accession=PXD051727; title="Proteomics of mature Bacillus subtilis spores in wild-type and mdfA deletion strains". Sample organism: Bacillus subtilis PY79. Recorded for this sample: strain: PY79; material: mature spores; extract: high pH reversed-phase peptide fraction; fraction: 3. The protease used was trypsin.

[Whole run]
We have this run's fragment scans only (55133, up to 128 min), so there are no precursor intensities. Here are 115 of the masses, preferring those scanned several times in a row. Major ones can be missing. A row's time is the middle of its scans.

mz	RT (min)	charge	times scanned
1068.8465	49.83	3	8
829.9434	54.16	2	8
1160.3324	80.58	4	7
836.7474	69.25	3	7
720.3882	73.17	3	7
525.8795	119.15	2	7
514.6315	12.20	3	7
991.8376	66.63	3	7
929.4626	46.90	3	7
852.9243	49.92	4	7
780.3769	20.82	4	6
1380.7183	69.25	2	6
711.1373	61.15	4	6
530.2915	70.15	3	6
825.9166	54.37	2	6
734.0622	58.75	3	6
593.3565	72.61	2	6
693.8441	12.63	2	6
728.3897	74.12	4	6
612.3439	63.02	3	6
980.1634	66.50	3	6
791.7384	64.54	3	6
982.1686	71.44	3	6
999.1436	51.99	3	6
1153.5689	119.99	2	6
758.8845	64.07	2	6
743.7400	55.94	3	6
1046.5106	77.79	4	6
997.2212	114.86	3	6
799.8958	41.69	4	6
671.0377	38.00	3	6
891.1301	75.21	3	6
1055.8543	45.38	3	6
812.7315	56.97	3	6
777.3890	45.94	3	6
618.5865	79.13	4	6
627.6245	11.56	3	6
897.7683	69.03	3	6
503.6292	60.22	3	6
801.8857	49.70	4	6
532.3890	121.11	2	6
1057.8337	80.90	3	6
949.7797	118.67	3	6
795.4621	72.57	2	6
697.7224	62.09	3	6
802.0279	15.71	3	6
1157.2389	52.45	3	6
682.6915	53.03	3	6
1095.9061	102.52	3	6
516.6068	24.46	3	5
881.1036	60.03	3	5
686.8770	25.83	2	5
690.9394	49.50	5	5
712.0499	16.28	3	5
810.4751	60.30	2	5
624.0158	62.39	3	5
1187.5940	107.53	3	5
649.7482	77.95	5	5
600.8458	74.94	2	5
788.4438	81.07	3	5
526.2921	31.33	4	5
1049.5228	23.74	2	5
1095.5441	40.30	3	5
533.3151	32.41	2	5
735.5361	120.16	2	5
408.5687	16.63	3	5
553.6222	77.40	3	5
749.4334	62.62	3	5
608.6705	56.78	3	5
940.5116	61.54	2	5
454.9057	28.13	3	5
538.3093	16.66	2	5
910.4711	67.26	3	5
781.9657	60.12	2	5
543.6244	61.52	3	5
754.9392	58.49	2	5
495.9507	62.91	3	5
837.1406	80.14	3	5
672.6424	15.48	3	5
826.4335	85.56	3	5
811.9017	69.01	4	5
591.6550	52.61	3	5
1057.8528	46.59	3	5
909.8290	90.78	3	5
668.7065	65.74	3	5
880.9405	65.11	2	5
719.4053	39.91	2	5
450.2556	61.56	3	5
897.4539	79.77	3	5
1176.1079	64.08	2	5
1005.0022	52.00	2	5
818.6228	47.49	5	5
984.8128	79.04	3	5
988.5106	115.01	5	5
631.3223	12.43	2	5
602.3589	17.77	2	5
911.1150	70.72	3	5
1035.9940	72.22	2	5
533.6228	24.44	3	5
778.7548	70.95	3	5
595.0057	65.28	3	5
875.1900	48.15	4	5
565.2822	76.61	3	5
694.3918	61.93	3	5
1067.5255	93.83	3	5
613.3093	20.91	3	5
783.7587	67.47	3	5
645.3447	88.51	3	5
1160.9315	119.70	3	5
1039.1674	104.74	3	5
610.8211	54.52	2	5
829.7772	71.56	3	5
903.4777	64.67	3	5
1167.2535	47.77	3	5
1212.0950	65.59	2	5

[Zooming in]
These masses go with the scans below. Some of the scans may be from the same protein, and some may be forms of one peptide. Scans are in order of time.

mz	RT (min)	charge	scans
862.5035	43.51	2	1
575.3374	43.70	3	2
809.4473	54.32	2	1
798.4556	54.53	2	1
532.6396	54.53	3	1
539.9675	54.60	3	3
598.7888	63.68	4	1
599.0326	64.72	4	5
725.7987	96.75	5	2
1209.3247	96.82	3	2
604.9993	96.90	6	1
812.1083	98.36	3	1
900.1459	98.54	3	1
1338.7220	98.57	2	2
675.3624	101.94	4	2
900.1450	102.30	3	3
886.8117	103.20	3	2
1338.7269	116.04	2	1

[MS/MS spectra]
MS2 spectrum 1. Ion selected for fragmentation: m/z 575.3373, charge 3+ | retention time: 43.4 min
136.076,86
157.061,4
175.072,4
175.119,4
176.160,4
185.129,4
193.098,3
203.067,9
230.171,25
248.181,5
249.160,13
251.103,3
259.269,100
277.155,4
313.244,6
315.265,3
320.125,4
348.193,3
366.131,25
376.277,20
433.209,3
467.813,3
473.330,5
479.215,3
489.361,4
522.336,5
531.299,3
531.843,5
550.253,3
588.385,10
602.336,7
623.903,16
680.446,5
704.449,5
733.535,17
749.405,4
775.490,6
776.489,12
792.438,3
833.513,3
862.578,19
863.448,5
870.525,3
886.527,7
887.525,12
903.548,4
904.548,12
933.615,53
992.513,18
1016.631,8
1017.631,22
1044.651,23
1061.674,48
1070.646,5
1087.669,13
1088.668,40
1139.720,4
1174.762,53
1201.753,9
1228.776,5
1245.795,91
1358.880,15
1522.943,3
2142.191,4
Peak assignments: 376.28 = y1; 733.54 = y2; 862.58 = y3; 933.62 = y4; 1061.67 = y5; 1174.76 = y6; 1245.80 = y7; 1358.88 = y8; 203.07 = b2; 366.13 = b3; 479.22 = b4; 550.25 = b5; 1044.65 = y5-NH3; 522.34 = y5-H2O++; 1228.78 = y7-NH3; 175.07 = a2; 185.13 = internal IA; 249.16 = internal YI-CO; 277.16 = internal YI; 348.19 = internal YIA; 136.08 = Y immonium; 230.17 = tag ion
Possible sequences:
1) SDYIALQAEK[TMT6plex]K[TMT6plex] 99%
Protein: Spore coat protein B (cotB, P07789)

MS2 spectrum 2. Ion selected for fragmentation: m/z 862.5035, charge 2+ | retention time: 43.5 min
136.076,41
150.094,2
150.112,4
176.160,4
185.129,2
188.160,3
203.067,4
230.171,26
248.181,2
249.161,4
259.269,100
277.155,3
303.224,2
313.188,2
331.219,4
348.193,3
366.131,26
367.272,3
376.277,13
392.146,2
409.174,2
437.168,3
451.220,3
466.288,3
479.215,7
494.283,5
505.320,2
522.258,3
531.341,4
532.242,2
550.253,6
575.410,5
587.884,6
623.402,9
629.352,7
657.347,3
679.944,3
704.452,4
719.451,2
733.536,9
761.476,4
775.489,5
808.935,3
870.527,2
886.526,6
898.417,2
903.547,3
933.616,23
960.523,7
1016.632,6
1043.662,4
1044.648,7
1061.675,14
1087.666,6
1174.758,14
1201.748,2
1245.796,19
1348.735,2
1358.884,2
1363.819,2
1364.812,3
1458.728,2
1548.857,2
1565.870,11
Same neutral mass as scan 1, in a different charge state and at about the same time. Recurring here: scan 1's b5, y1, y2, y4, y5, y6, y7 and y8.
Peak assignments: 376.28 = y1; 733.54 = y2; 933.62 = y4; 1061.68 = y5; 531.34 = y5++; 1174.76 = y6; 587.88 = y6++; 1245.80 = y7; 623.40 = y7++; 1358.88 = y8; 679.94 = y8++; 761.48 = y9++; 203.07 = b2; 366.13 = b3; 479.22 = b4; 550.25 = b5; 1348.74 = b10; 1043.66 = y5-H2O; 1044.65 = y5-NH3; 532.24 = b5-H2O; 451.22 = a4; 522.26 = a5; 185.13 = internal IA; 249.16 = internal YI-CO; 277.16 = internal YI; 313.19 = internal ALQ; 348.19 = internal YIA; 136.08 = Y immonium; 230.17 = tag ion
Possible sequences:
1) SDYIALQAEK[TMT6plex]K[TMT6plex] 99%
Protein: Spore coat protein B (cotB, P07789)

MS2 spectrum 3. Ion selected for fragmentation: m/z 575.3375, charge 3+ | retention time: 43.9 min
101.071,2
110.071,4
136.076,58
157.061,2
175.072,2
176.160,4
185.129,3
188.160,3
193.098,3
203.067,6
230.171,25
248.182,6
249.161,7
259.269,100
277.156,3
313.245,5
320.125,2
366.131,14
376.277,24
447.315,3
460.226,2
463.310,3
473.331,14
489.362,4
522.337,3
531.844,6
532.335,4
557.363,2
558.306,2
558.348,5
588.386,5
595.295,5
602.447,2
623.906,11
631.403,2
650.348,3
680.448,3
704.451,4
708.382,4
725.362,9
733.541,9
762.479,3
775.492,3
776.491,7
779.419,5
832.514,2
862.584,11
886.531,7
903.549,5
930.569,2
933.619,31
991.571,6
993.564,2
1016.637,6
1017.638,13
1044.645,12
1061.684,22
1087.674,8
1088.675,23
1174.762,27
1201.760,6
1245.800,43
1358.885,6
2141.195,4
Same precursor as scan 1. Shared peaks include scan 1's y1, y2, y3, y4, y5, y6, y7 and y8.
Peak assignments: 376.28 = y1; 733.54 = y2; 862.58 = y3; 933.62 = y4; 1061.68 = y5; 1174.76 = y6; 1245.80 = y7; 1358.89 = y8; 203.07 = b2; 366.13 = b3; 1044.65 = y5-NH3; 522.34 = y5-H2O++; 175.07 = a2; 185.13 = internal IA; 249.16 = internal YI-CO; 277.16 = internal YI; 558.35 = internal AEK[TMT6plex]; 101.07 = Q immonium; 136.08 = Y immonium; 230.17 = tag ion
Possible sequences:
1) SDYIALQAEK[TMT6plex]K[TMT6plex] 99%
Protein: Spore coat protein B (cotB, P07789)

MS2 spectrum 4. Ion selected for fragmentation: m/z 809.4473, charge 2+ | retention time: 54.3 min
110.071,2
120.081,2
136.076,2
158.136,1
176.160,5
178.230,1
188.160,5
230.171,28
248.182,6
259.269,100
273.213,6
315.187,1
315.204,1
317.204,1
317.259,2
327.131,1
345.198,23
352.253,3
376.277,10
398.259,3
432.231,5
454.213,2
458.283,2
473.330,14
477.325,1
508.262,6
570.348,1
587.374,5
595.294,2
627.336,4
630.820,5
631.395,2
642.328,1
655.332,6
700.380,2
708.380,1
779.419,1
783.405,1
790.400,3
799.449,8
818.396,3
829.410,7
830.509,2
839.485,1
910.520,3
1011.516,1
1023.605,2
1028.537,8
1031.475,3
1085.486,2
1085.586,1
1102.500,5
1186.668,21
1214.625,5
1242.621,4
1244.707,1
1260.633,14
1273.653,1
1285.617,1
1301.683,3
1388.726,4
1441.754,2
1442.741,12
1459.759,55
Peak assignments: 376.28 = y1; 839.49 = y5; 910.52 = y6; 1023.61 = y7; 1186.67 = y8; 317.20 = b1; 432.23 = b2; 595.29 = b3; 708.38 = b4; 779.42 = b5; 1242.62 = b9; 1214.63 = a9; 136.08 = Y immonium; 230.17 = tag ion
Possible sequences:
1) [TMT6plex]-SDYIALQAEK[TMT6plex] + a sodium ion in place of a proton (+21.982 Da) (site open) 40%
Protein: Spore coat protein B (cotB, P07789), if the peptide is right

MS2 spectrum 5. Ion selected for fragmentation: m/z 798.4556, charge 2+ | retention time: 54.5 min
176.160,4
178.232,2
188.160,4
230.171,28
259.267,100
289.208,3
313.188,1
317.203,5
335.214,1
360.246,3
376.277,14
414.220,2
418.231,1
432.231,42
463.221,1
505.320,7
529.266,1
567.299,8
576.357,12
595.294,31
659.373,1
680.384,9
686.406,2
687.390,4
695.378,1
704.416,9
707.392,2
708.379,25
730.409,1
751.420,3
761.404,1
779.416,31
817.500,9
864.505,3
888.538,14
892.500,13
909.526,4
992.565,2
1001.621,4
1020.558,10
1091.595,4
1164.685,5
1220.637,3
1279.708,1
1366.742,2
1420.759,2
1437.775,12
Peak assignments: 376.28 = y1; 505.32 = y2; 576.36 = y3; 704.42 = y4; 817.50 = y5; 888.54 = y6; 1001.62 = y7; 1164.69 = y8; 1279.71 = y9; 317.20 = b1; 432.23 = b2; 595.29 = b3; 708.38 = b4; 779.42 = b5; 892.50 = b6; 1020.56 = b7; 1091.60 = b8; 1220.64 = b9; 686.41 = y4-H2O; 687.39 = y4-NH3; 414.22 = b2-H2O; 761.40 = b5-H2O; 289.21 = a1; 567.30 = a3; 680.38 = a4; 751.42 = a5; 864.51 = a6; 992.57 = a7; 313.19 = internal ALQ; 463.22 = internal DYIA; 230.17 = tag ion
Possible sequences:
1) [TMT6plex]-SDYIALQAEK[TMT6plex] 99%
Protein: Spore coat protein B (cotB, P07789)

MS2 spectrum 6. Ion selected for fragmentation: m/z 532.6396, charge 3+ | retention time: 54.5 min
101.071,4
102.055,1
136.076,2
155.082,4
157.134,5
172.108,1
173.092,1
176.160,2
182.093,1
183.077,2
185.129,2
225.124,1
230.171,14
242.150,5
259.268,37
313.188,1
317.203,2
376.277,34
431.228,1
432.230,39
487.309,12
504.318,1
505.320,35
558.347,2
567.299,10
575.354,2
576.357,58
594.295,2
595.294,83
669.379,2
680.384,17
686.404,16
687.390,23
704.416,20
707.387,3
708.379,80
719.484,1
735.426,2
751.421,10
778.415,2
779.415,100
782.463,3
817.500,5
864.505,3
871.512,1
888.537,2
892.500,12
The same neutral mass as scan 5, at another charge and at about the same time. The peaks in common include that scan's b5, b6, y1, y2, y3, y4, y5 and y6.
Peak assignments: 376.28 = y1; 505.32 = y2; 576.36 = y3; 704.42 = y4; 817.50 = y5; 888.54 = y6; 317.20 = b1; 432.23 = b2; 595.29 = b3; 708.38 = b4; 779.42 = b5; 892.50 = b6; 487.31 = y2-H2O; 558.35 = y3-H2O; 686.40 = y4-H2O; 687.39 = y4-NH3; 871.51 = y6-NH3; 567.30 = a3; 680.38 = a4; 751.42 = a5; 864.51 = a6; 157.13 = internal IA-CO; 185.13 = internal IA; 242.15 = internal LQ; 313.19 = internal ALQ; 101.07 = Q immonium; 102.06 = E immonium; 136.08 = Y immonium; 230.17 = tag ion
Possible sequences:
1) [TMT6plex]-SDYIALQAEK[TMT6plex] 99%
Protein: Spore coat protein B (cotB, P07789)

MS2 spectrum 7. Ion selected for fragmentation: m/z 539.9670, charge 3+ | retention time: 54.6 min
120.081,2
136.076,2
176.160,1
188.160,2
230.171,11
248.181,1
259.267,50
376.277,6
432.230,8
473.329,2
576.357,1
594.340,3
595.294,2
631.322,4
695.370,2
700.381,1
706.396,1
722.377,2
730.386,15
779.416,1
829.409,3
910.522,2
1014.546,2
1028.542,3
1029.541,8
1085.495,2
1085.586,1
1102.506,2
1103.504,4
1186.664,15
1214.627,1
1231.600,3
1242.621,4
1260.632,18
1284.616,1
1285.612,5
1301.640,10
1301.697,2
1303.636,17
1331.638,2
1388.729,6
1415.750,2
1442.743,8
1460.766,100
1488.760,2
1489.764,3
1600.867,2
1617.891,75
Peak assignments: 376.28 = y1; 910.52 = y6; 1186.66 = y8; 1301.70 = y9; 432.23 = b2; 595.29 = b3; 779.42 = b5; 1242.62 = b9; 1214.63 = a9; 1617.89 = p; 136.08 = Y immonium; 230.17 = tag ion
Possible sequences:
1) [TMT6plex]-SDYIALQAEK[TMT6plex] and a sodium ion in place of a proton (+21.982 Da), position not fixed by the fragments 40%
Protein: Spore coat protein B (cotB, P07789), if the peptide is right

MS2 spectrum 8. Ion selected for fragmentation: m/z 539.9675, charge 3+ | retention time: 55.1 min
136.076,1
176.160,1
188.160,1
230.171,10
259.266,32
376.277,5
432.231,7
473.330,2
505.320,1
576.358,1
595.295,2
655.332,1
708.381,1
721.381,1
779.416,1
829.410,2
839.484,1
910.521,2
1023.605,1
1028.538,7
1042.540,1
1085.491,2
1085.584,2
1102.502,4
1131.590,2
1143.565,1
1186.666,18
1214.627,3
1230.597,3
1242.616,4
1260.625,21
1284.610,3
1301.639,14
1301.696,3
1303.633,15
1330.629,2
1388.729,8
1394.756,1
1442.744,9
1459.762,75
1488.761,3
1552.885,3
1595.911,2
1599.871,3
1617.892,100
Peak assignments: -
Possible sequences: unknown

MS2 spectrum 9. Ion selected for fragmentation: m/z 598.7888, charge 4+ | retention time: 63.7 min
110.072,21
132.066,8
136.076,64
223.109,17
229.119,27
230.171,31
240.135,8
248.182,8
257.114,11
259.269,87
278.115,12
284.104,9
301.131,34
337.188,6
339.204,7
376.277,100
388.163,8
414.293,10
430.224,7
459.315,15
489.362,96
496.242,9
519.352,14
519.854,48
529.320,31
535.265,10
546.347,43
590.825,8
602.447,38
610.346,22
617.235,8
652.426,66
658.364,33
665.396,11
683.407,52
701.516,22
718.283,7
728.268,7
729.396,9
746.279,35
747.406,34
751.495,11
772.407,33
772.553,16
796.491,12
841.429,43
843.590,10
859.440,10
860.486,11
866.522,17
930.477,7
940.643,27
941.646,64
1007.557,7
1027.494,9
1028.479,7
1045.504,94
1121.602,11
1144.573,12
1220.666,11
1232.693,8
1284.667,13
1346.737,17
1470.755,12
Peak assignments: 376.28 = y1; 610.35 = y3; 747.41 = y4; 860.49 = y5; 1007.56 = y6; 1121.60 = y7; 1284.67 = y8; 301.13 = b2; 388.16 = b3; 459.32 = y2-CH4SO; 546.35 = y3-CH4SO; 683.41 = y4-CH4SO; 729.40 = y4-H2O; 796.49 = y5-CH4SO; 1220.67 = y8-CH4SO; 1470.76 = y10-CH4SO; 728.27 = b6-NH3; 110.07 = H immonium; 136.08 = Y immonium; 230.17 = tag ion
Possible sequences:
1) YHSNNEISYYNFLHSM[Oxidation]K[TMT6plex] 99%
Protein: Spore coat protein B (cotB, P07789)

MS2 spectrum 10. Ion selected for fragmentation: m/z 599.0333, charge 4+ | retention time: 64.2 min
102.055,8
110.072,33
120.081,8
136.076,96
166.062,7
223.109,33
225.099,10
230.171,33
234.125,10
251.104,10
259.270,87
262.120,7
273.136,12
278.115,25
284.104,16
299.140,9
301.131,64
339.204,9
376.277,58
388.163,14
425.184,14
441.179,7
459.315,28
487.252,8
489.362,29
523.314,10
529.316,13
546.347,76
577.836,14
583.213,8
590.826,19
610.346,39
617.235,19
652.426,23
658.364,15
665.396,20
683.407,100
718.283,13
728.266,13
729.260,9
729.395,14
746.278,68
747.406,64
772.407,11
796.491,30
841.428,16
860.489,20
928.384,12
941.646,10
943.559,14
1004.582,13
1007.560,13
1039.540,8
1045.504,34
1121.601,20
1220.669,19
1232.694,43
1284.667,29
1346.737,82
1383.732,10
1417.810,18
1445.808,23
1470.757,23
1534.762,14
Peak assignments: 376.28 = y1; 523.31 = y2; 610.35 = y3; 747.41 = y4; 860.49 = y5; 1007.56 = y6; 1121.60 = y7; 1284.67 = y8; 1534.76 = y10; 301.13 = b2; 388.16 = b3; 617.24 = b5; 746.28 = b6; 459.32 = y2-CH4SO; 546.35 = y3-CH4SO; 683.41 = y4-CH4SO; 729.40 = y4-H2O; 796.49 = y5-CH4SO; 943.56 = y6-CH4SO; 1220.67 = y8-CH4SO; 1383.73 = y9-CH4SO; 1470.76 = y10-CH4SO; 728.27 = b6-H2O; 928.38 = b8-H2O; 273.14 = a2; 718.28 = a6; 425.18 = internal YNF; 441.18 = internal YYN; 102.06 = E immonium; 110.07 = H immonium; 120.08 = F immonium; 136.08 = Y immonium; 230.17 = tag ion
Possible sequences:
1) YHSNDEISYYNFLHSM[Oxidation]K[TMT6plex] 99%
Protein: Spore coat protein B (cotB, P07789) (or a close relative)

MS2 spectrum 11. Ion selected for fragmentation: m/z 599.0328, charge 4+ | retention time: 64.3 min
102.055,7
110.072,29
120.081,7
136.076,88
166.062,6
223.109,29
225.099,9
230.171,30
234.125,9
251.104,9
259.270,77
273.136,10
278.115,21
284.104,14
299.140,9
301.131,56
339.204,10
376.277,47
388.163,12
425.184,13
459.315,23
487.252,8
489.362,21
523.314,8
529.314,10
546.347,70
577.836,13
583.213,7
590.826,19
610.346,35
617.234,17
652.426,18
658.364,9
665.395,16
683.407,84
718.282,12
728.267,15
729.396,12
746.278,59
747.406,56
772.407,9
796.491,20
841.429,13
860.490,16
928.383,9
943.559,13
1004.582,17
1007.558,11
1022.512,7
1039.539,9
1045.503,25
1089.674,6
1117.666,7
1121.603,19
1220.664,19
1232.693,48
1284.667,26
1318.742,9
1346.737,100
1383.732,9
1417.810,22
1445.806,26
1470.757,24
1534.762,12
Same precursor as scan 10 and at about the same time. The peaks in common include scan 10's y2, y3, y4, y5, y6, y7, y8 and y10.
Peak assignments: 376.28 = y1; 523.31 = y2; 610.35 = y3; 747.41 = y4; 860.49 = y5; 1007.56 = y6; 1121.60 = y7; 1284.67 = y8; 1534.76 = y10; 301.13 = b2; 388.16 = b3; 617.23 = b5; 746.28 = b6; 459.32 = y2-CH4SO; 546.35 = y3-CH4SO; 683.41 = y4-CH4SO; 729.40 = y4-H2O; 796.49 = y5-CH4SO; 943.56 = y6-CH4SO; 1220.66 = y8-CH4SO; 1383.73 = y9-CH4SO; 1470.76 = y10-CH4SO; 728.27 = b6-H2O; 928.38 = b8-H2O; 273.14 = a2; 718.28 = a6; 425.18 = internal YNF; 102.06 = E immonium; 110.07 = H immonium; 120.08 = F immonium; 136.08 = Y immonium; 230.17 = tag ion
Possible sequences:
1) YHSNDEISYYNFLHSM[Oxidation]K[TMT6plex] 99%
Protein: Spore coat protein B (cotB, P07789) (or a close relative)

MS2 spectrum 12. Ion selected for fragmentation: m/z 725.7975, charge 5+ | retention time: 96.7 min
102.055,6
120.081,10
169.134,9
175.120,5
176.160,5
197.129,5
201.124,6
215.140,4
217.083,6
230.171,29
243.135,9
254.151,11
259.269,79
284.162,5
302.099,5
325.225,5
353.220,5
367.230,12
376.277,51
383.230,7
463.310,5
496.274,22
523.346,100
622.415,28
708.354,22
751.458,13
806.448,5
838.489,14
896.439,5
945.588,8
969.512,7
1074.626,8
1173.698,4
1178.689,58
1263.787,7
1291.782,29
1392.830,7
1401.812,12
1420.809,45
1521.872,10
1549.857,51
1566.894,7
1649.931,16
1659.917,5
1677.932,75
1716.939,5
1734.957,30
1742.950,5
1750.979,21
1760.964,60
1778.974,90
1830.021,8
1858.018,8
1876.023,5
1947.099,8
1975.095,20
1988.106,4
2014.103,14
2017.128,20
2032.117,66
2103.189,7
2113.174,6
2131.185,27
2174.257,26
Peak assignments: 376.28 = y1; 523.35 = y2; 622.42 = y3; 751.46 = y4; 838.49 = y5; 367.23 = b1; 496.27 = b2; 708.35 = b4; 1178.69 = b6; 1291.78 = b7; 1549.86 = b9; 1677.93 = b10; 1778.97 = b11; 1876.02 = b12; 1975.10 = b13; 2032.12 = b14; 2131.19 = b15; 1659.92 = b10-H2O; 1760.96 = b11-H2O; 1858.02 = b12-H2O; 2014.10 = b14-H2O; 2113.17 = b15-H2O; 1263.79 = a7; 1521.87 = a9; 1649.93 = a10; 1750.98 = a11; 1947.10 = a13; 2103.19 = a15; 169.13 = internal PV-CO; 197.13 = internal PV; 201.12 = internal LS; 215.14 = internal IE-CO; 217.08 = internal SE; 243.14 = internal IE; 254.15 = internal PVG; 302.10 = internal ADD; 353.22 = internal PVGV; 102.06 = E immonium; 120.08 = F immonium; 230.17 = tag ion
Possible sequences:
1) [TMT6plex]-HEPDLK[TMT6plex]IEEQTPVGVLEADDLSEVFK[TMT6plex] 99%
Protein: Spore coat protein B (cotB, P07789)

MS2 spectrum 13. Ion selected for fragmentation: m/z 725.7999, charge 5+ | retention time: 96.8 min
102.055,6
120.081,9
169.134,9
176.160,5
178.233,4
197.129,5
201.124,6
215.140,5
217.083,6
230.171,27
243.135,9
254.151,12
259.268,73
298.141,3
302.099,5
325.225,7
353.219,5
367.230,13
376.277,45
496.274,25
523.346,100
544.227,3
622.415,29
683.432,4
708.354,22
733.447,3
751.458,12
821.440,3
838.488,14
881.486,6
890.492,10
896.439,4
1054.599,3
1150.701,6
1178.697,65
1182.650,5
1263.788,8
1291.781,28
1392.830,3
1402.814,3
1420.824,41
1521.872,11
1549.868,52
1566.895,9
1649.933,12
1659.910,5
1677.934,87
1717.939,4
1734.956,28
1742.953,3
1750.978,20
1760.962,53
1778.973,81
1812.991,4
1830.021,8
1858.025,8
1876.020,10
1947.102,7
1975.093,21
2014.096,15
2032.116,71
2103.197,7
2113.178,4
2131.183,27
Same precursor as scan 12 and at about the same time. Shared peaks include scan 12's b13, b14, b15, y1, y2, y3, y4 and y5.
Peak assignments: 376.28 = y1; 523.35 = y2; 622.42 = y3; 751.46 = y4; 838.49 = y5; 367.23 = b1; 496.27 = b2; 708.35 = b4; 821.44 = b5; 1178.70 = b6; 1291.78 = b7; 1420.82 = b8; 1549.87 = b9; 1677.93 = b10; 1778.97 = b11; 1876.02 = b12; 1975.09 = b13; 2032.12 = b14; 2131.18 = b15; 733.45 = y4-H2O; 1402.81 = b8-H2O; 1659.91 = b10-H2O; 1760.96 = b11-H2O; 1858.03 = b12-H2O; 2014.10 = b14-H2O; 2113.18 = b15-H2O; 1150.70 = a6; 1263.79 = a7; 1392.83 = a8; 1521.87 = a9; 1649.93 = a10; 1750.98 = a11; 1947.10 = a13; 2103.20 = a15; 1812.99 = p++; 169.13 = internal PV-CO; 197.13 = internal PV; 201.12 = internal LS; 215.14 = internal IE-CO; 217.08 = internal SE; 243.14 = internal IE; 254.15 = internal PVG; 302.10 = internal ADD; 353.22 = internal PVGV; 683.43 = internal PDLK[TMT6plex]; 102.06 = E immonium; 120.08 = F immonium; 230.17 = tag ion
Possible sequences:
1) [TMT6plex]-HEPDLK[TMT6plex]IEEQTPVGVLEADDLSEVFK[TMT6plex] 99%
Protein: Spore coat protein B (cotB, P07789)

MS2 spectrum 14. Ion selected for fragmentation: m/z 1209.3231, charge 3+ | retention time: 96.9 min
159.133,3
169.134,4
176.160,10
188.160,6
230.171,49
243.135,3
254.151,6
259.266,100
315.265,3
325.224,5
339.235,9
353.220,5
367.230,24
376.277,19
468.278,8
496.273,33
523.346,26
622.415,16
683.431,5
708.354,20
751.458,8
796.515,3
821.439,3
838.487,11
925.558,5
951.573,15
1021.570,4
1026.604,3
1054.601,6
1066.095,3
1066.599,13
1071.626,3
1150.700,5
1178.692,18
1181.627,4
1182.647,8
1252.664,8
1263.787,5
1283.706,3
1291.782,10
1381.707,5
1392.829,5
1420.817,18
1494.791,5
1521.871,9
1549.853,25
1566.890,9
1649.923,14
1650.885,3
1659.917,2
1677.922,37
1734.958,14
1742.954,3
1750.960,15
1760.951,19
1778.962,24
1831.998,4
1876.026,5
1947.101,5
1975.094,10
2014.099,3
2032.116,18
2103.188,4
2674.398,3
Peak assignments: 376.28 = y1; 523.35 = y2; 622.42 = y3; 751.46 = y4; 838.49 = y5; 951.57 = y6; 1066.60 = y7; 1181.63 = y8; 1252.66 = y9; 1381.71 = y10; 1494.79 = y11; 1650.89 = y13; 367.23 = b1; 496.27 = b2; 708.35 = b4; 821.44 = b5; 1178.69 = b6; 1291.78 = b7; 1420.82 = b8; 1549.85 = b9; 1677.92 = b10; 1778.96 = b11; 1876.03 = b12; 1975.09 = b13; 2032.12 = b14; 1066.10 = b15++; 2674.40 = b20; 1659.92 = b10-H2O; 1760.95 = b11-H2O; 2014.10 = b14-H2O; 339.24 = a1; 468.28 = a2; 1150.70 = a6; 1263.79 = a7; 1392.83 = a8; 1521.87 = a9; 1649.92 = a10; 1947.10 = a13; 243.14 = internal IE; 254.15 = internal PVG; 353.22 = internal PVGV; 683.43 = internal PDLK[TMT6plex]; 796.52 = internal PDLK[TMT6plex]I; 925.56 = internal PDLK[TMT6plex]IE; 230.17 = tag ion
Possible sequences:
1) [TMT6plex]-HEPDLK[TMT6plex]IEEQTPVGVLEADDLSEVFK[TMT6plex] via the M+1 peak 99%
Protein: Spore coat protein B (cotB, P07789)

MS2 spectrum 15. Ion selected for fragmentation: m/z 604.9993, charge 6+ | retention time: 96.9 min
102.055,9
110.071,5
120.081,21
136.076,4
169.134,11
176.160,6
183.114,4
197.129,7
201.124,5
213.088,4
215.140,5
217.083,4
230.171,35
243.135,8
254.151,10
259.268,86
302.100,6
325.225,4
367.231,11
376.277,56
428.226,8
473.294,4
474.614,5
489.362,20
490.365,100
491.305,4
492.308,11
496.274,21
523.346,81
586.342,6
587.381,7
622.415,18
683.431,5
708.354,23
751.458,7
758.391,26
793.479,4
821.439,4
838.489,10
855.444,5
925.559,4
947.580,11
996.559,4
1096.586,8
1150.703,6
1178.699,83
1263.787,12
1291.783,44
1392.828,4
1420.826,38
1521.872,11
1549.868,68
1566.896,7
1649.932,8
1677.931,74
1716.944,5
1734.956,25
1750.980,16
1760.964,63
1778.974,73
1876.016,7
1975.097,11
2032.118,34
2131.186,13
The same neutral mass as scan 12, at another charge and at about the same time. The peaks in common include scan 12's b13, b14, b15, y1, y2, y3, y4 and y5.
Peak assignments: 376.28 = y1; 523.35 = y2; 622.42 = y3; 751.46 = y4; 838.49 = y5; 367.23 = b1; 496.27 = b2; 708.35 = b4; 821.44 = b5; 1178.70 = b6; 1291.78 = b7; 1420.83 = b8; 1549.87 = b9; 1677.93 = b10; 1778.97 = b11; 1876.02 = b12; 1975.10 = b13; 2032.12 = b14; 2131.19 = b15; 1760.96 = b11-H2O; 1150.70 = a6; 1263.79 = a7; 1392.83 = a8; 1521.87 = a9; 1649.93 = a10; 1750.98 = a11; 169.13 = internal PV-CO; 183.11 = internal LS-H2O; 197.13 = internal PV; 201.12 = internal LS; 213.09 = internal PD; 215.14 = internal IE-CO; 217.08 = internal SE; 243.14 = internal IE; 254.15 = internal PVG; 302.10 = internal ADD; 683.43 = internal PDLK[TMT6plex]; 925.56 = internal PDLK[TMT6plex]IE; 102.06 = E immonium; 110.07 = H immonium; 120.08 = F immonium; 230.17 = tag ion
Possible sequences:
1) [TMT6plex]-HEPDLK[TMT6plex]IEEQTPVGVLEADDLSEVFK[TMT6plex] 99%
Protein: Spore coat protein B (cotB, P07789)

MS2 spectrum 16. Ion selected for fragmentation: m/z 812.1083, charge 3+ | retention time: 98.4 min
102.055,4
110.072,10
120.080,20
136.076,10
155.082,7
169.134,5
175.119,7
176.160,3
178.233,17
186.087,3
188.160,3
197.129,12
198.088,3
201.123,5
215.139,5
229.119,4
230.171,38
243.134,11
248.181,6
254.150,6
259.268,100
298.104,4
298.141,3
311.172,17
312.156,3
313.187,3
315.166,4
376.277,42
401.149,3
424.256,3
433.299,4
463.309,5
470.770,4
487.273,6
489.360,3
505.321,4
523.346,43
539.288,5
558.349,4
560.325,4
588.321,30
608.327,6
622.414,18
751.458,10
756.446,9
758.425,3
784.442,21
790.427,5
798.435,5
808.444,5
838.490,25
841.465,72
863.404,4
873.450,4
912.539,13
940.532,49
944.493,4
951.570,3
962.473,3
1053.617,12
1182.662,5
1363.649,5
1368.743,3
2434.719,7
Against scan 12, this peptide measures about 1190.65 Da lighter. Recurring here: that scan's y1, y2, y3, y4 and y5. Moved by the same mass: scan 12's b10 to 487.27 (b2 here), b11 to 588.32 (b3 here), b13 to 784.44 (b5 here), b14 to 841.47 (b6 here), b15 to 940.53 (b7 here).
Peak assignments: 376.28 = y1; 523.35 = y2; 622.41 = y3; 751.46 = y4; 838.49 = y5; 951.57 = y6; 487.27 = b2; 588.32 = b3; 784.44 = b5; 841.47 = b6; 940.53 = b7; 1053.62 = b8; 1182.66 = b9; 560.33 = a3; 756.45 = a5; 912.54 = a7; 169.13 = internal PV-CO; 197.13 = internal PV; 201.12 = internal LS; 215.14 = internal LE-CO; 229.12 = internal DL; 243.13 = internal LE; 254.15 = internal PVG; 102.06 = E immonium; 120.08 = F immonium; 230.17 = tag ion
Possible sequences:
1) [TMT6plex]-EQTPVGVLEADDLSEVFK[TMT6plex] 99%
Protein: Spore coat protein B (cotB, P07789)

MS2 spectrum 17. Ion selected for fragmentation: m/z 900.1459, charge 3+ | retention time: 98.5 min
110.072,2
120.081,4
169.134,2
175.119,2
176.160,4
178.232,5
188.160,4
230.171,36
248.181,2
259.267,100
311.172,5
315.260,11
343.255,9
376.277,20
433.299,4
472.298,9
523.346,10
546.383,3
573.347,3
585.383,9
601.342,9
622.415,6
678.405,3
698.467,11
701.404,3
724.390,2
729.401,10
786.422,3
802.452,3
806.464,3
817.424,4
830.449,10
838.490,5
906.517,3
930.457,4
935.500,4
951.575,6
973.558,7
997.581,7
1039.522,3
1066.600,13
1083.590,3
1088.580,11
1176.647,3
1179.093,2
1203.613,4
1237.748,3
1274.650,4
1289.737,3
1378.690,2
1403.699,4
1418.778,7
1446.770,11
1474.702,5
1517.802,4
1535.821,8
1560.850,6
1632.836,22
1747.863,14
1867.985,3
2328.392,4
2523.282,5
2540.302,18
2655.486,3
Compared with scan 16, the neutral mass is about 264.11 Da heavier. The peaks in common include that scan's y1, y2, y3, y5 and y6.
Peak assignments: 376.28 = y1; 523.35 = y2; 622.42 = y3; 838.49 = y5; 951.58 = y6; 1066.60 = y7; 1203.61 = y8; 1274.65 = y9; 1403.70 = y10; 343.26 = b1; 472.30 = b2; 601.34 = b3; 729.40 = b4; 830.45 = b5; 1083.59 = b8; 1632.84 = b13; 1747.86 = b14; 315.26 = a1; 573.35 = a3; 701.40 = a4; 802.45 = a5; 120.08 = F immonium; 230.17 = tag ion
Possible sequences:
1) [TMT6plex]-IEEQTPVGVLEADDLSEVFK[TMT6plex] plus a sodium ion in place of a proton (+21.982 Da), site not determined 90%
Protein: Spore coat protein B (cotB, P07789)

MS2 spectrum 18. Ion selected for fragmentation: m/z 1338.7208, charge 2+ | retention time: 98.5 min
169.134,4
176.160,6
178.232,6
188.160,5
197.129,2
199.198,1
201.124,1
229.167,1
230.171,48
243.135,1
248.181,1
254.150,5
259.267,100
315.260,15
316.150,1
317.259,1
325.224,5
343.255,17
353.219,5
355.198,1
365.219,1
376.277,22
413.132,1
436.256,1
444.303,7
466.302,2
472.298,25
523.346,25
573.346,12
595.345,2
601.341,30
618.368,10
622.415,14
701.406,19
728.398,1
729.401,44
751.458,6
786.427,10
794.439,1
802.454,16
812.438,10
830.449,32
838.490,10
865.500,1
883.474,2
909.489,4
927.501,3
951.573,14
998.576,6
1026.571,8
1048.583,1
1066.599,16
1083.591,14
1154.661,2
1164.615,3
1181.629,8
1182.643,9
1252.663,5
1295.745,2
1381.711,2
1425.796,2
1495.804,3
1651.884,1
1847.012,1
Against scan 17, the neutral mass is about 21.99 Da lighter. Recurring here: that scan's b5, b8, y1, y2, y3, y5, y6 and y7. Moved by the same mass: that scan's y8 to 1181.63, y9 to 1252.66, y10 to 1381.71.
Peak assignments: 376.28 = y1; 523.35 = y2; 622.42 = y3; 751.46 = y4; 838.49 = y5; 951.57 = y6; 1066.60 = y7; 1181.63 = y8; 1252.66 = y9; 1381.71 = y10; 1847.01 = y15; 343.26 = b1; 472.30 = b2; 601.34 = b3; 729.40 = b4; 830.45 = b5; 927.50 = b6; 1026.57 = b7; 1083.59 = b8; 1295.75 = b10; 1048.58 = y7-H2O; 812.44 = b5-H2O; 909.49 = b6-H2O; 315.26 = a1; 444.30 = a2; 573.35 = a3; 701.41 = a4; 802.45 = a5; 998.58 = a7; 169.13 = internal PV-CO; 197.13 = internal PV; 201.12 = internal LS; 243.14 = internal LE; 254.15 = internal PVG; 316.15 = internal DLS; 353.22 = internal PVGV; 355.20 = internal TPVG; 466.30 = internal PVGVL; 595.35 = internal PVGVLE; 230.17 = tag ion
Possible sequences:
1) [TMT6plex]-IEEQTPVGVLEADDLSEVFK[TMT6plex] 99%
Protein: Spore coat protein B (cotB, P07789)

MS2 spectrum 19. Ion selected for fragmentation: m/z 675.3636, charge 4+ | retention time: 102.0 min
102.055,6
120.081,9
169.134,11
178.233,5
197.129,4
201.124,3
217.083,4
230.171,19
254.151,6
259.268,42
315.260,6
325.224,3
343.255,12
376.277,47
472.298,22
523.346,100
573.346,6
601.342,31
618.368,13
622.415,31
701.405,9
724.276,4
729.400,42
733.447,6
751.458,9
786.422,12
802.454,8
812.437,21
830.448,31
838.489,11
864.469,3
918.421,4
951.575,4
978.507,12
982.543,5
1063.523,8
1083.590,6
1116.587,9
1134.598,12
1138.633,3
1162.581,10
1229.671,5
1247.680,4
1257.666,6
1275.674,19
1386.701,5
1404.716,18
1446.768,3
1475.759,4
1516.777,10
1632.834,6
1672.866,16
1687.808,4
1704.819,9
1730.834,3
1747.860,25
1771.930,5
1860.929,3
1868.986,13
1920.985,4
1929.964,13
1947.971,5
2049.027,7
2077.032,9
Same neutral mass as scan 17, at another charge, but 3 min later. A modification may sit on another residue here, which would move the fragments between the two sites. Recurring here: scan 17's b8, b13, b14, y1, y2, y3, y5 and y6.
Peak assignments: 376.28 = y1; 523.35 = y2; 622.42 = y3; 751.46 = y4; 838.49 = y5; 951.58 = y6; 1516.78 = y11; 1672.87 = y13; 1771.93 = y14; 1868.99 = y15; 343.26 = b1; 472.30 = b2; 601.34 = b3; 729.40 = b4; 830.45 = b5; 1083.59 = b8; 1446.77 = b11; 1632.83 = b13; 1747.86 = b14; 1947.97 = b16; 2077.03 = b17; 733.45 = y4-H2O; 812.44 = b5-H2O; 1730.83 = b14-NH3; 1929.96 = b16-H2O; 315.26 = a1; 573.35 = a3; 701.41 = a4; 802.45 = a5; 2049.03 = a17; 169.13 = internal PV-CO; 197.13 = internal PV; 201.12 = internal LS; 217.08 = internal SE; 254.15 = internal PVG; 102.06 = E immonium; 120.08 = F immonium; 230.17 = tag ion
Possible sequences:
1) [TMT6plex]-IEEQTPVGVLEADDLSEVFK[TMT6plex] with a sodium ion in place of a proton (+21.982 Da) (unlocalised) 90%
Protein: Spore coat protein B (cotB, P07789)

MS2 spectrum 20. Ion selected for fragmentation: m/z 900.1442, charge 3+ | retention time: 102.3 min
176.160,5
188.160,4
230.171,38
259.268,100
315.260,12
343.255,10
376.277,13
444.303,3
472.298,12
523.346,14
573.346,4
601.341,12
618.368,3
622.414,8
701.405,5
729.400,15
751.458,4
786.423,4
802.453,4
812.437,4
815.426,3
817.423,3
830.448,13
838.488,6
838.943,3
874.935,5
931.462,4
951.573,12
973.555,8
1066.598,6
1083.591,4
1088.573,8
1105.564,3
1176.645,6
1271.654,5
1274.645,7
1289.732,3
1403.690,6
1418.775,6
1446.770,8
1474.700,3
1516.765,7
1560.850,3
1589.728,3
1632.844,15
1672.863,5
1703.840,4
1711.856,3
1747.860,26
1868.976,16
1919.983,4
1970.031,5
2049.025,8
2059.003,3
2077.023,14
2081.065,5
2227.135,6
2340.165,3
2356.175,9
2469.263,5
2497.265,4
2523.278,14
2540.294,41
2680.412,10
Same precursor as scan 17, but 4 min later. A modification may sit on another residue here, which would move the fragments between the two sites. Recurring here: scan 17's b14, y1, y2, y3, y5, y6, y7 and y10.
Peak assignments: 376.28 = y1; 523.35 = y2; 622.41 = y3; 751.46 = y4; 838.49 = y5; 951.57 = y6; 1066.60 = y7; 1403.69 = y10; 1516.77 = y11; 1672.86 = y13; 1868.98 = y15; 1970.03 = y16; 2227.14 = y18; 2356.18 = y19; 343.26 = b1; 472.30 = b2; 601.34 = b3; 729.40 = b4; 830.45 = b5; 1083.59 = b8; 1446.77 = b11; 1632.84 = b13; 1747.86 = b14; 2077.02 = b17; 2081.07 = y17-NH3; 1105.56 = y18-NH3++; 812.44 = b5-H2O; 2059.00 = b17-H2O; 315.26 = a1; 444.30 = a2; 573.35 = a3; 701.41 = a4; 802.45 = a5; 1418.78 = a11; 2049.03 = a17; 230.17 = tag ion
Possible sequences:
1) [TMT6plex]-IEEQTPVGVLEADDLSEVFK[TMT6plex] with a sodium ion in place of a proton (+21.982 Da); the site is not settled 90%
Protein: Spore coat protein B (cotB, P07789)

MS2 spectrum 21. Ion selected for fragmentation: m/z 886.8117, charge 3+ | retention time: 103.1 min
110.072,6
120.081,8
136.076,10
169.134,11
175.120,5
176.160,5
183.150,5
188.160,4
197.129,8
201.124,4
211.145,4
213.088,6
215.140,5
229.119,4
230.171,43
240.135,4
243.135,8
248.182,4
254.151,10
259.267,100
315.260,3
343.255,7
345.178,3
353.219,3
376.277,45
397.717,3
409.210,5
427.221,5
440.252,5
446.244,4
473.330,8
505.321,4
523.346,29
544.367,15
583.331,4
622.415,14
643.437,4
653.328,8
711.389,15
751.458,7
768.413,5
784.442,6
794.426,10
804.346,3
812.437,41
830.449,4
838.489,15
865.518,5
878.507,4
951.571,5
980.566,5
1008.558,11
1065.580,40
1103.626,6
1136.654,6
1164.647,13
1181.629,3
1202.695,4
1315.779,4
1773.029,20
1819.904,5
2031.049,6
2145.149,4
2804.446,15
Peak assignments: 376.28 = y1; 523.35 = y2; 622.42 = y3; 751.46 = y4; 838.49 = y5; 951.57 = y6; 1181.63 = y8; 343.26 = b1; 583.33 = b3; 711.39 = b4; 812.44 = b5; 1008.56 = b7; 1065.58 = b8; 1164.65 = b9; 794.43 = b5-H2O; 315.26 = a1; 784.44 = a5; 980.57 = a7; 1136.65 = a9; 254.15 = internal PVG; 353.22 = internal PVGV; 120.08 = F immonium; 230.17 = tag ion
Possible sequences:
1) [TMT6plex]-IE[Dehydrated]EQTPVGVLEADDLSEVFK[TMT6plex] 45%
2) [TMT6plex]-IEE[Dehydrated]QTPVGVLEADDLSEVFK[TMT6plex] 45%
Protein: Spore coat protein B (cotB, P07789)

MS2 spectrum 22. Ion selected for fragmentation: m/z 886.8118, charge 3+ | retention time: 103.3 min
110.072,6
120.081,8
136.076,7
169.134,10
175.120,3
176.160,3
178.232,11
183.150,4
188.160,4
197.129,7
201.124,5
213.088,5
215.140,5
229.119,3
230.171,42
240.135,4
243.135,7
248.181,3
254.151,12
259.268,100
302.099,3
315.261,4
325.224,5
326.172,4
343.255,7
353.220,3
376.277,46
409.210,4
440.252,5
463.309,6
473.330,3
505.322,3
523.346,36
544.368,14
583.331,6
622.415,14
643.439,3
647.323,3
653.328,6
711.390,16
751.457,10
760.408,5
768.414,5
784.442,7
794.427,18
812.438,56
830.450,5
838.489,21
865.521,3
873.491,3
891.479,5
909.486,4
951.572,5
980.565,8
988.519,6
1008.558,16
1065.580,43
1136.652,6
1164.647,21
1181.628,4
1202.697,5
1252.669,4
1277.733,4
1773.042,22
Peak assignments: 376.28 = y1; 523.35 = y2; 622.42 = y3; 751.46 = y4; 838.49 = y5; 951.57 = y6; 1181.63 = y8; 1252.67 = y9; 343.26 = b1; 583.33 = b3; 711.39 = b4; 812.44 = b5; 909.49 = b6; 1008.56 = b7; 1065.58 = b8; 1164.65 = b9; 1277.73 = b10; 794.43 = b5-H2O; 891.48 = b6-H2O; 315.26 = a1; 784.44 = a5; 980.57 = a7; 1136.65 = a9; 169.13 = internal PV-CO; 197.13 = internal PV; 201.12 = internal LS; 215.14 = internal LE-CO; 229.12 = internal DL; 243.14 = internal LE; 254.15 = internal PVG; 302.10 = internal ADD; 353.22 = internal PVGV; 120.08 = F immonium; 230.17 = tag ion
Possible sequences:
1) [TMT6plex]-IE[Dehydrated]EQTPVGVLEADDLSEVFK[TMT6plex] 45%
2) [TMT6plex]-IEE[Dehydrated]QTPVGVLEADDLSEVFK[TMT6plex] 45%
Protein: Spore coat protein B (cotB, P07789)

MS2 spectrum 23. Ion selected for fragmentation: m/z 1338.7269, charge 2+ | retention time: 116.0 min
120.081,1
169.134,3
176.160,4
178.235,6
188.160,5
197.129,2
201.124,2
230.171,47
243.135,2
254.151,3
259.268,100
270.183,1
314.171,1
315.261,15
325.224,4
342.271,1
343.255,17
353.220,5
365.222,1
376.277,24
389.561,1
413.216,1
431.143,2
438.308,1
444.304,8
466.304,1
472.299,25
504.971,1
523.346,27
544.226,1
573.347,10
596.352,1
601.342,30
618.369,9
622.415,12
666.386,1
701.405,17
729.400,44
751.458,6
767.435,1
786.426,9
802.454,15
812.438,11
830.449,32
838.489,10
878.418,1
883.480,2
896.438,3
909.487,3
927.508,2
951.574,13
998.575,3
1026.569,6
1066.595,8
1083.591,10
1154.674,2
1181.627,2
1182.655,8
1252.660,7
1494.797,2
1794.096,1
Same precursor as scan 18, but 17 min later. Shared peaks include scan 18's y2, y3, y4, y5, y6, y7, y8 and y9.
Peak assignments: 376.28 = y1; 523.35 = y2; 622.42 = y3; 751.46 = y4; 838.49 = y5; 951.57 = y6; 1066.60 = y7; 1181.63 = y8; 1252.66 = y9; 1494.80 = y11; 343.26 = b1; 472.30 = b2; 601.34 = b3; 729.40 = b4; 830.45 = b5; 927.51 = b6; 1026.57 = b7; 1083.59 = b8; 1182.66 = b9; 812.44 = b5-H2O; 909.49 = b6-H2O; 315.26 = a1; 444.30 = a2; 573.35 = a3; 701.41 = a4; 802.45 = a5; 998.58 = a7; 169.13 = internal PV-CO; 197.13 = internal PV; 201.12 = internal LS; 243.14 = internal LE; 254.15 = internal PVG; 270.18 = internal GVL; 314.17 = internal LEA; 353.22 = internal PVGV; 431.14 = internal EADD; 466.30 = internal PVGVL; 120.08 = F immonium; 230.17 = tag ion
Possible sequences:
1) [TMT6plex]-IEEQTPVGVLEADDLSEVFK[TMT6plex] 99%
Protein: Spore coat protein B (cotB, P07789)

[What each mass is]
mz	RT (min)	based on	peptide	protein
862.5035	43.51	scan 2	SDYIALQAEK[TMT6plex]K[TMT6plex]	cotB
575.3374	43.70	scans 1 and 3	SDYIALQAEK[TMT6plex]K[TMT6plex]	cotB
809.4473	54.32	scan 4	[TMT6plex]-SDYIALQAEK[TMT6plex] with a sodium ion in place of a proton (+21.982 Da); the site is not settled (only a guess)	cotB, if the peptide is right
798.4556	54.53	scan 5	[TMT6plex]-SDYIALQAEK[TMT6plex]	cotB
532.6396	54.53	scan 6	[TMT6plex]-SDYIALQAEK[TMT6plex]	cotB
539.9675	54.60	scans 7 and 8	[TMT6plex]-SDYIALQAEK[TMT6plex] + a sodium ion in place of a proton (+21.982 Da) (site open) (only a guess)	cotB, if the peptide is right
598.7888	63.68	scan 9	YHSNNEISYYNFLHSM[Oxidation]K[TMT6plex]	cotB
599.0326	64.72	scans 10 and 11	YHSNDEISYYNFLHSM[Oxidation]K[TMT6plex]	cotB (or a close relative)
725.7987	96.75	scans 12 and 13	[TMT6plex]-HEPDLK[TMT6plex]IEEQTPVGVLEADDLSEVFK[TMT6plex]	cotB
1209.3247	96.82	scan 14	[TMT6plex]-HEPDLK[TMT6plex]IEEQTPVGVLEADDLSEVFK[TMT6plex] via the M+1 peak	cotB
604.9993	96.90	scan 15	[TMT6plex]-HEPDLK[TMT6plex]IEEQTPVGVLEADDLSEVFK[TMT6plex]	cotB
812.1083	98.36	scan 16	[TMT6plex]-EQTPVGVLEADDLSEVFK[TMT6plex]	cotB
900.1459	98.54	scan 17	[TMT6plex]-IEEQTPVGVLEADDLSEVFK[TMT6plex] with a sodium ion in place of a proton (+21.982 Da) (unlocalised)	cotB
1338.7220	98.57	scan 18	[TMT6plex]-IEEQTPVGVLEADDLSEVFK[TMT6plex]	cotB
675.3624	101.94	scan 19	[TMT6plex]-IEEQTPVGVLEADDLSEVFK[TMT6plex] + a sodium ion in place of a proton (+21.982 Da) (site open)	cotB
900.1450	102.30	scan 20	[TMT6plex]-IEEQTPVGVLEADDLSEVFK[TMT6plex], carrying a sodium ion in place of a proton (+21.982 Da) at an undetermined site	cotB
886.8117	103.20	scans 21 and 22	[TMT6plex]-IE[Dehydrated]EQTPVGVLEADDLSEVFK[TMT6plex] (site uncertain)	cotB
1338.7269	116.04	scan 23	[TMT6plex]-IEEQTPVGVLEADDLSEVFK[TMT6plex]	cotB

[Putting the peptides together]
- Scans 1, 2, 3, 5, 6, 9, 10, 11, 12, 13, 14, 15, 16, 17, 18, 19, 20, 21, 22 and 23: 7 peptides of Spore coat protein B (cotB, P07789). These scans cover residues 8-24, 47-57 and 148-173 of its 380 residues. 1 of the peptides could also come from a close relative. Scans 4 and 7 may belong here too.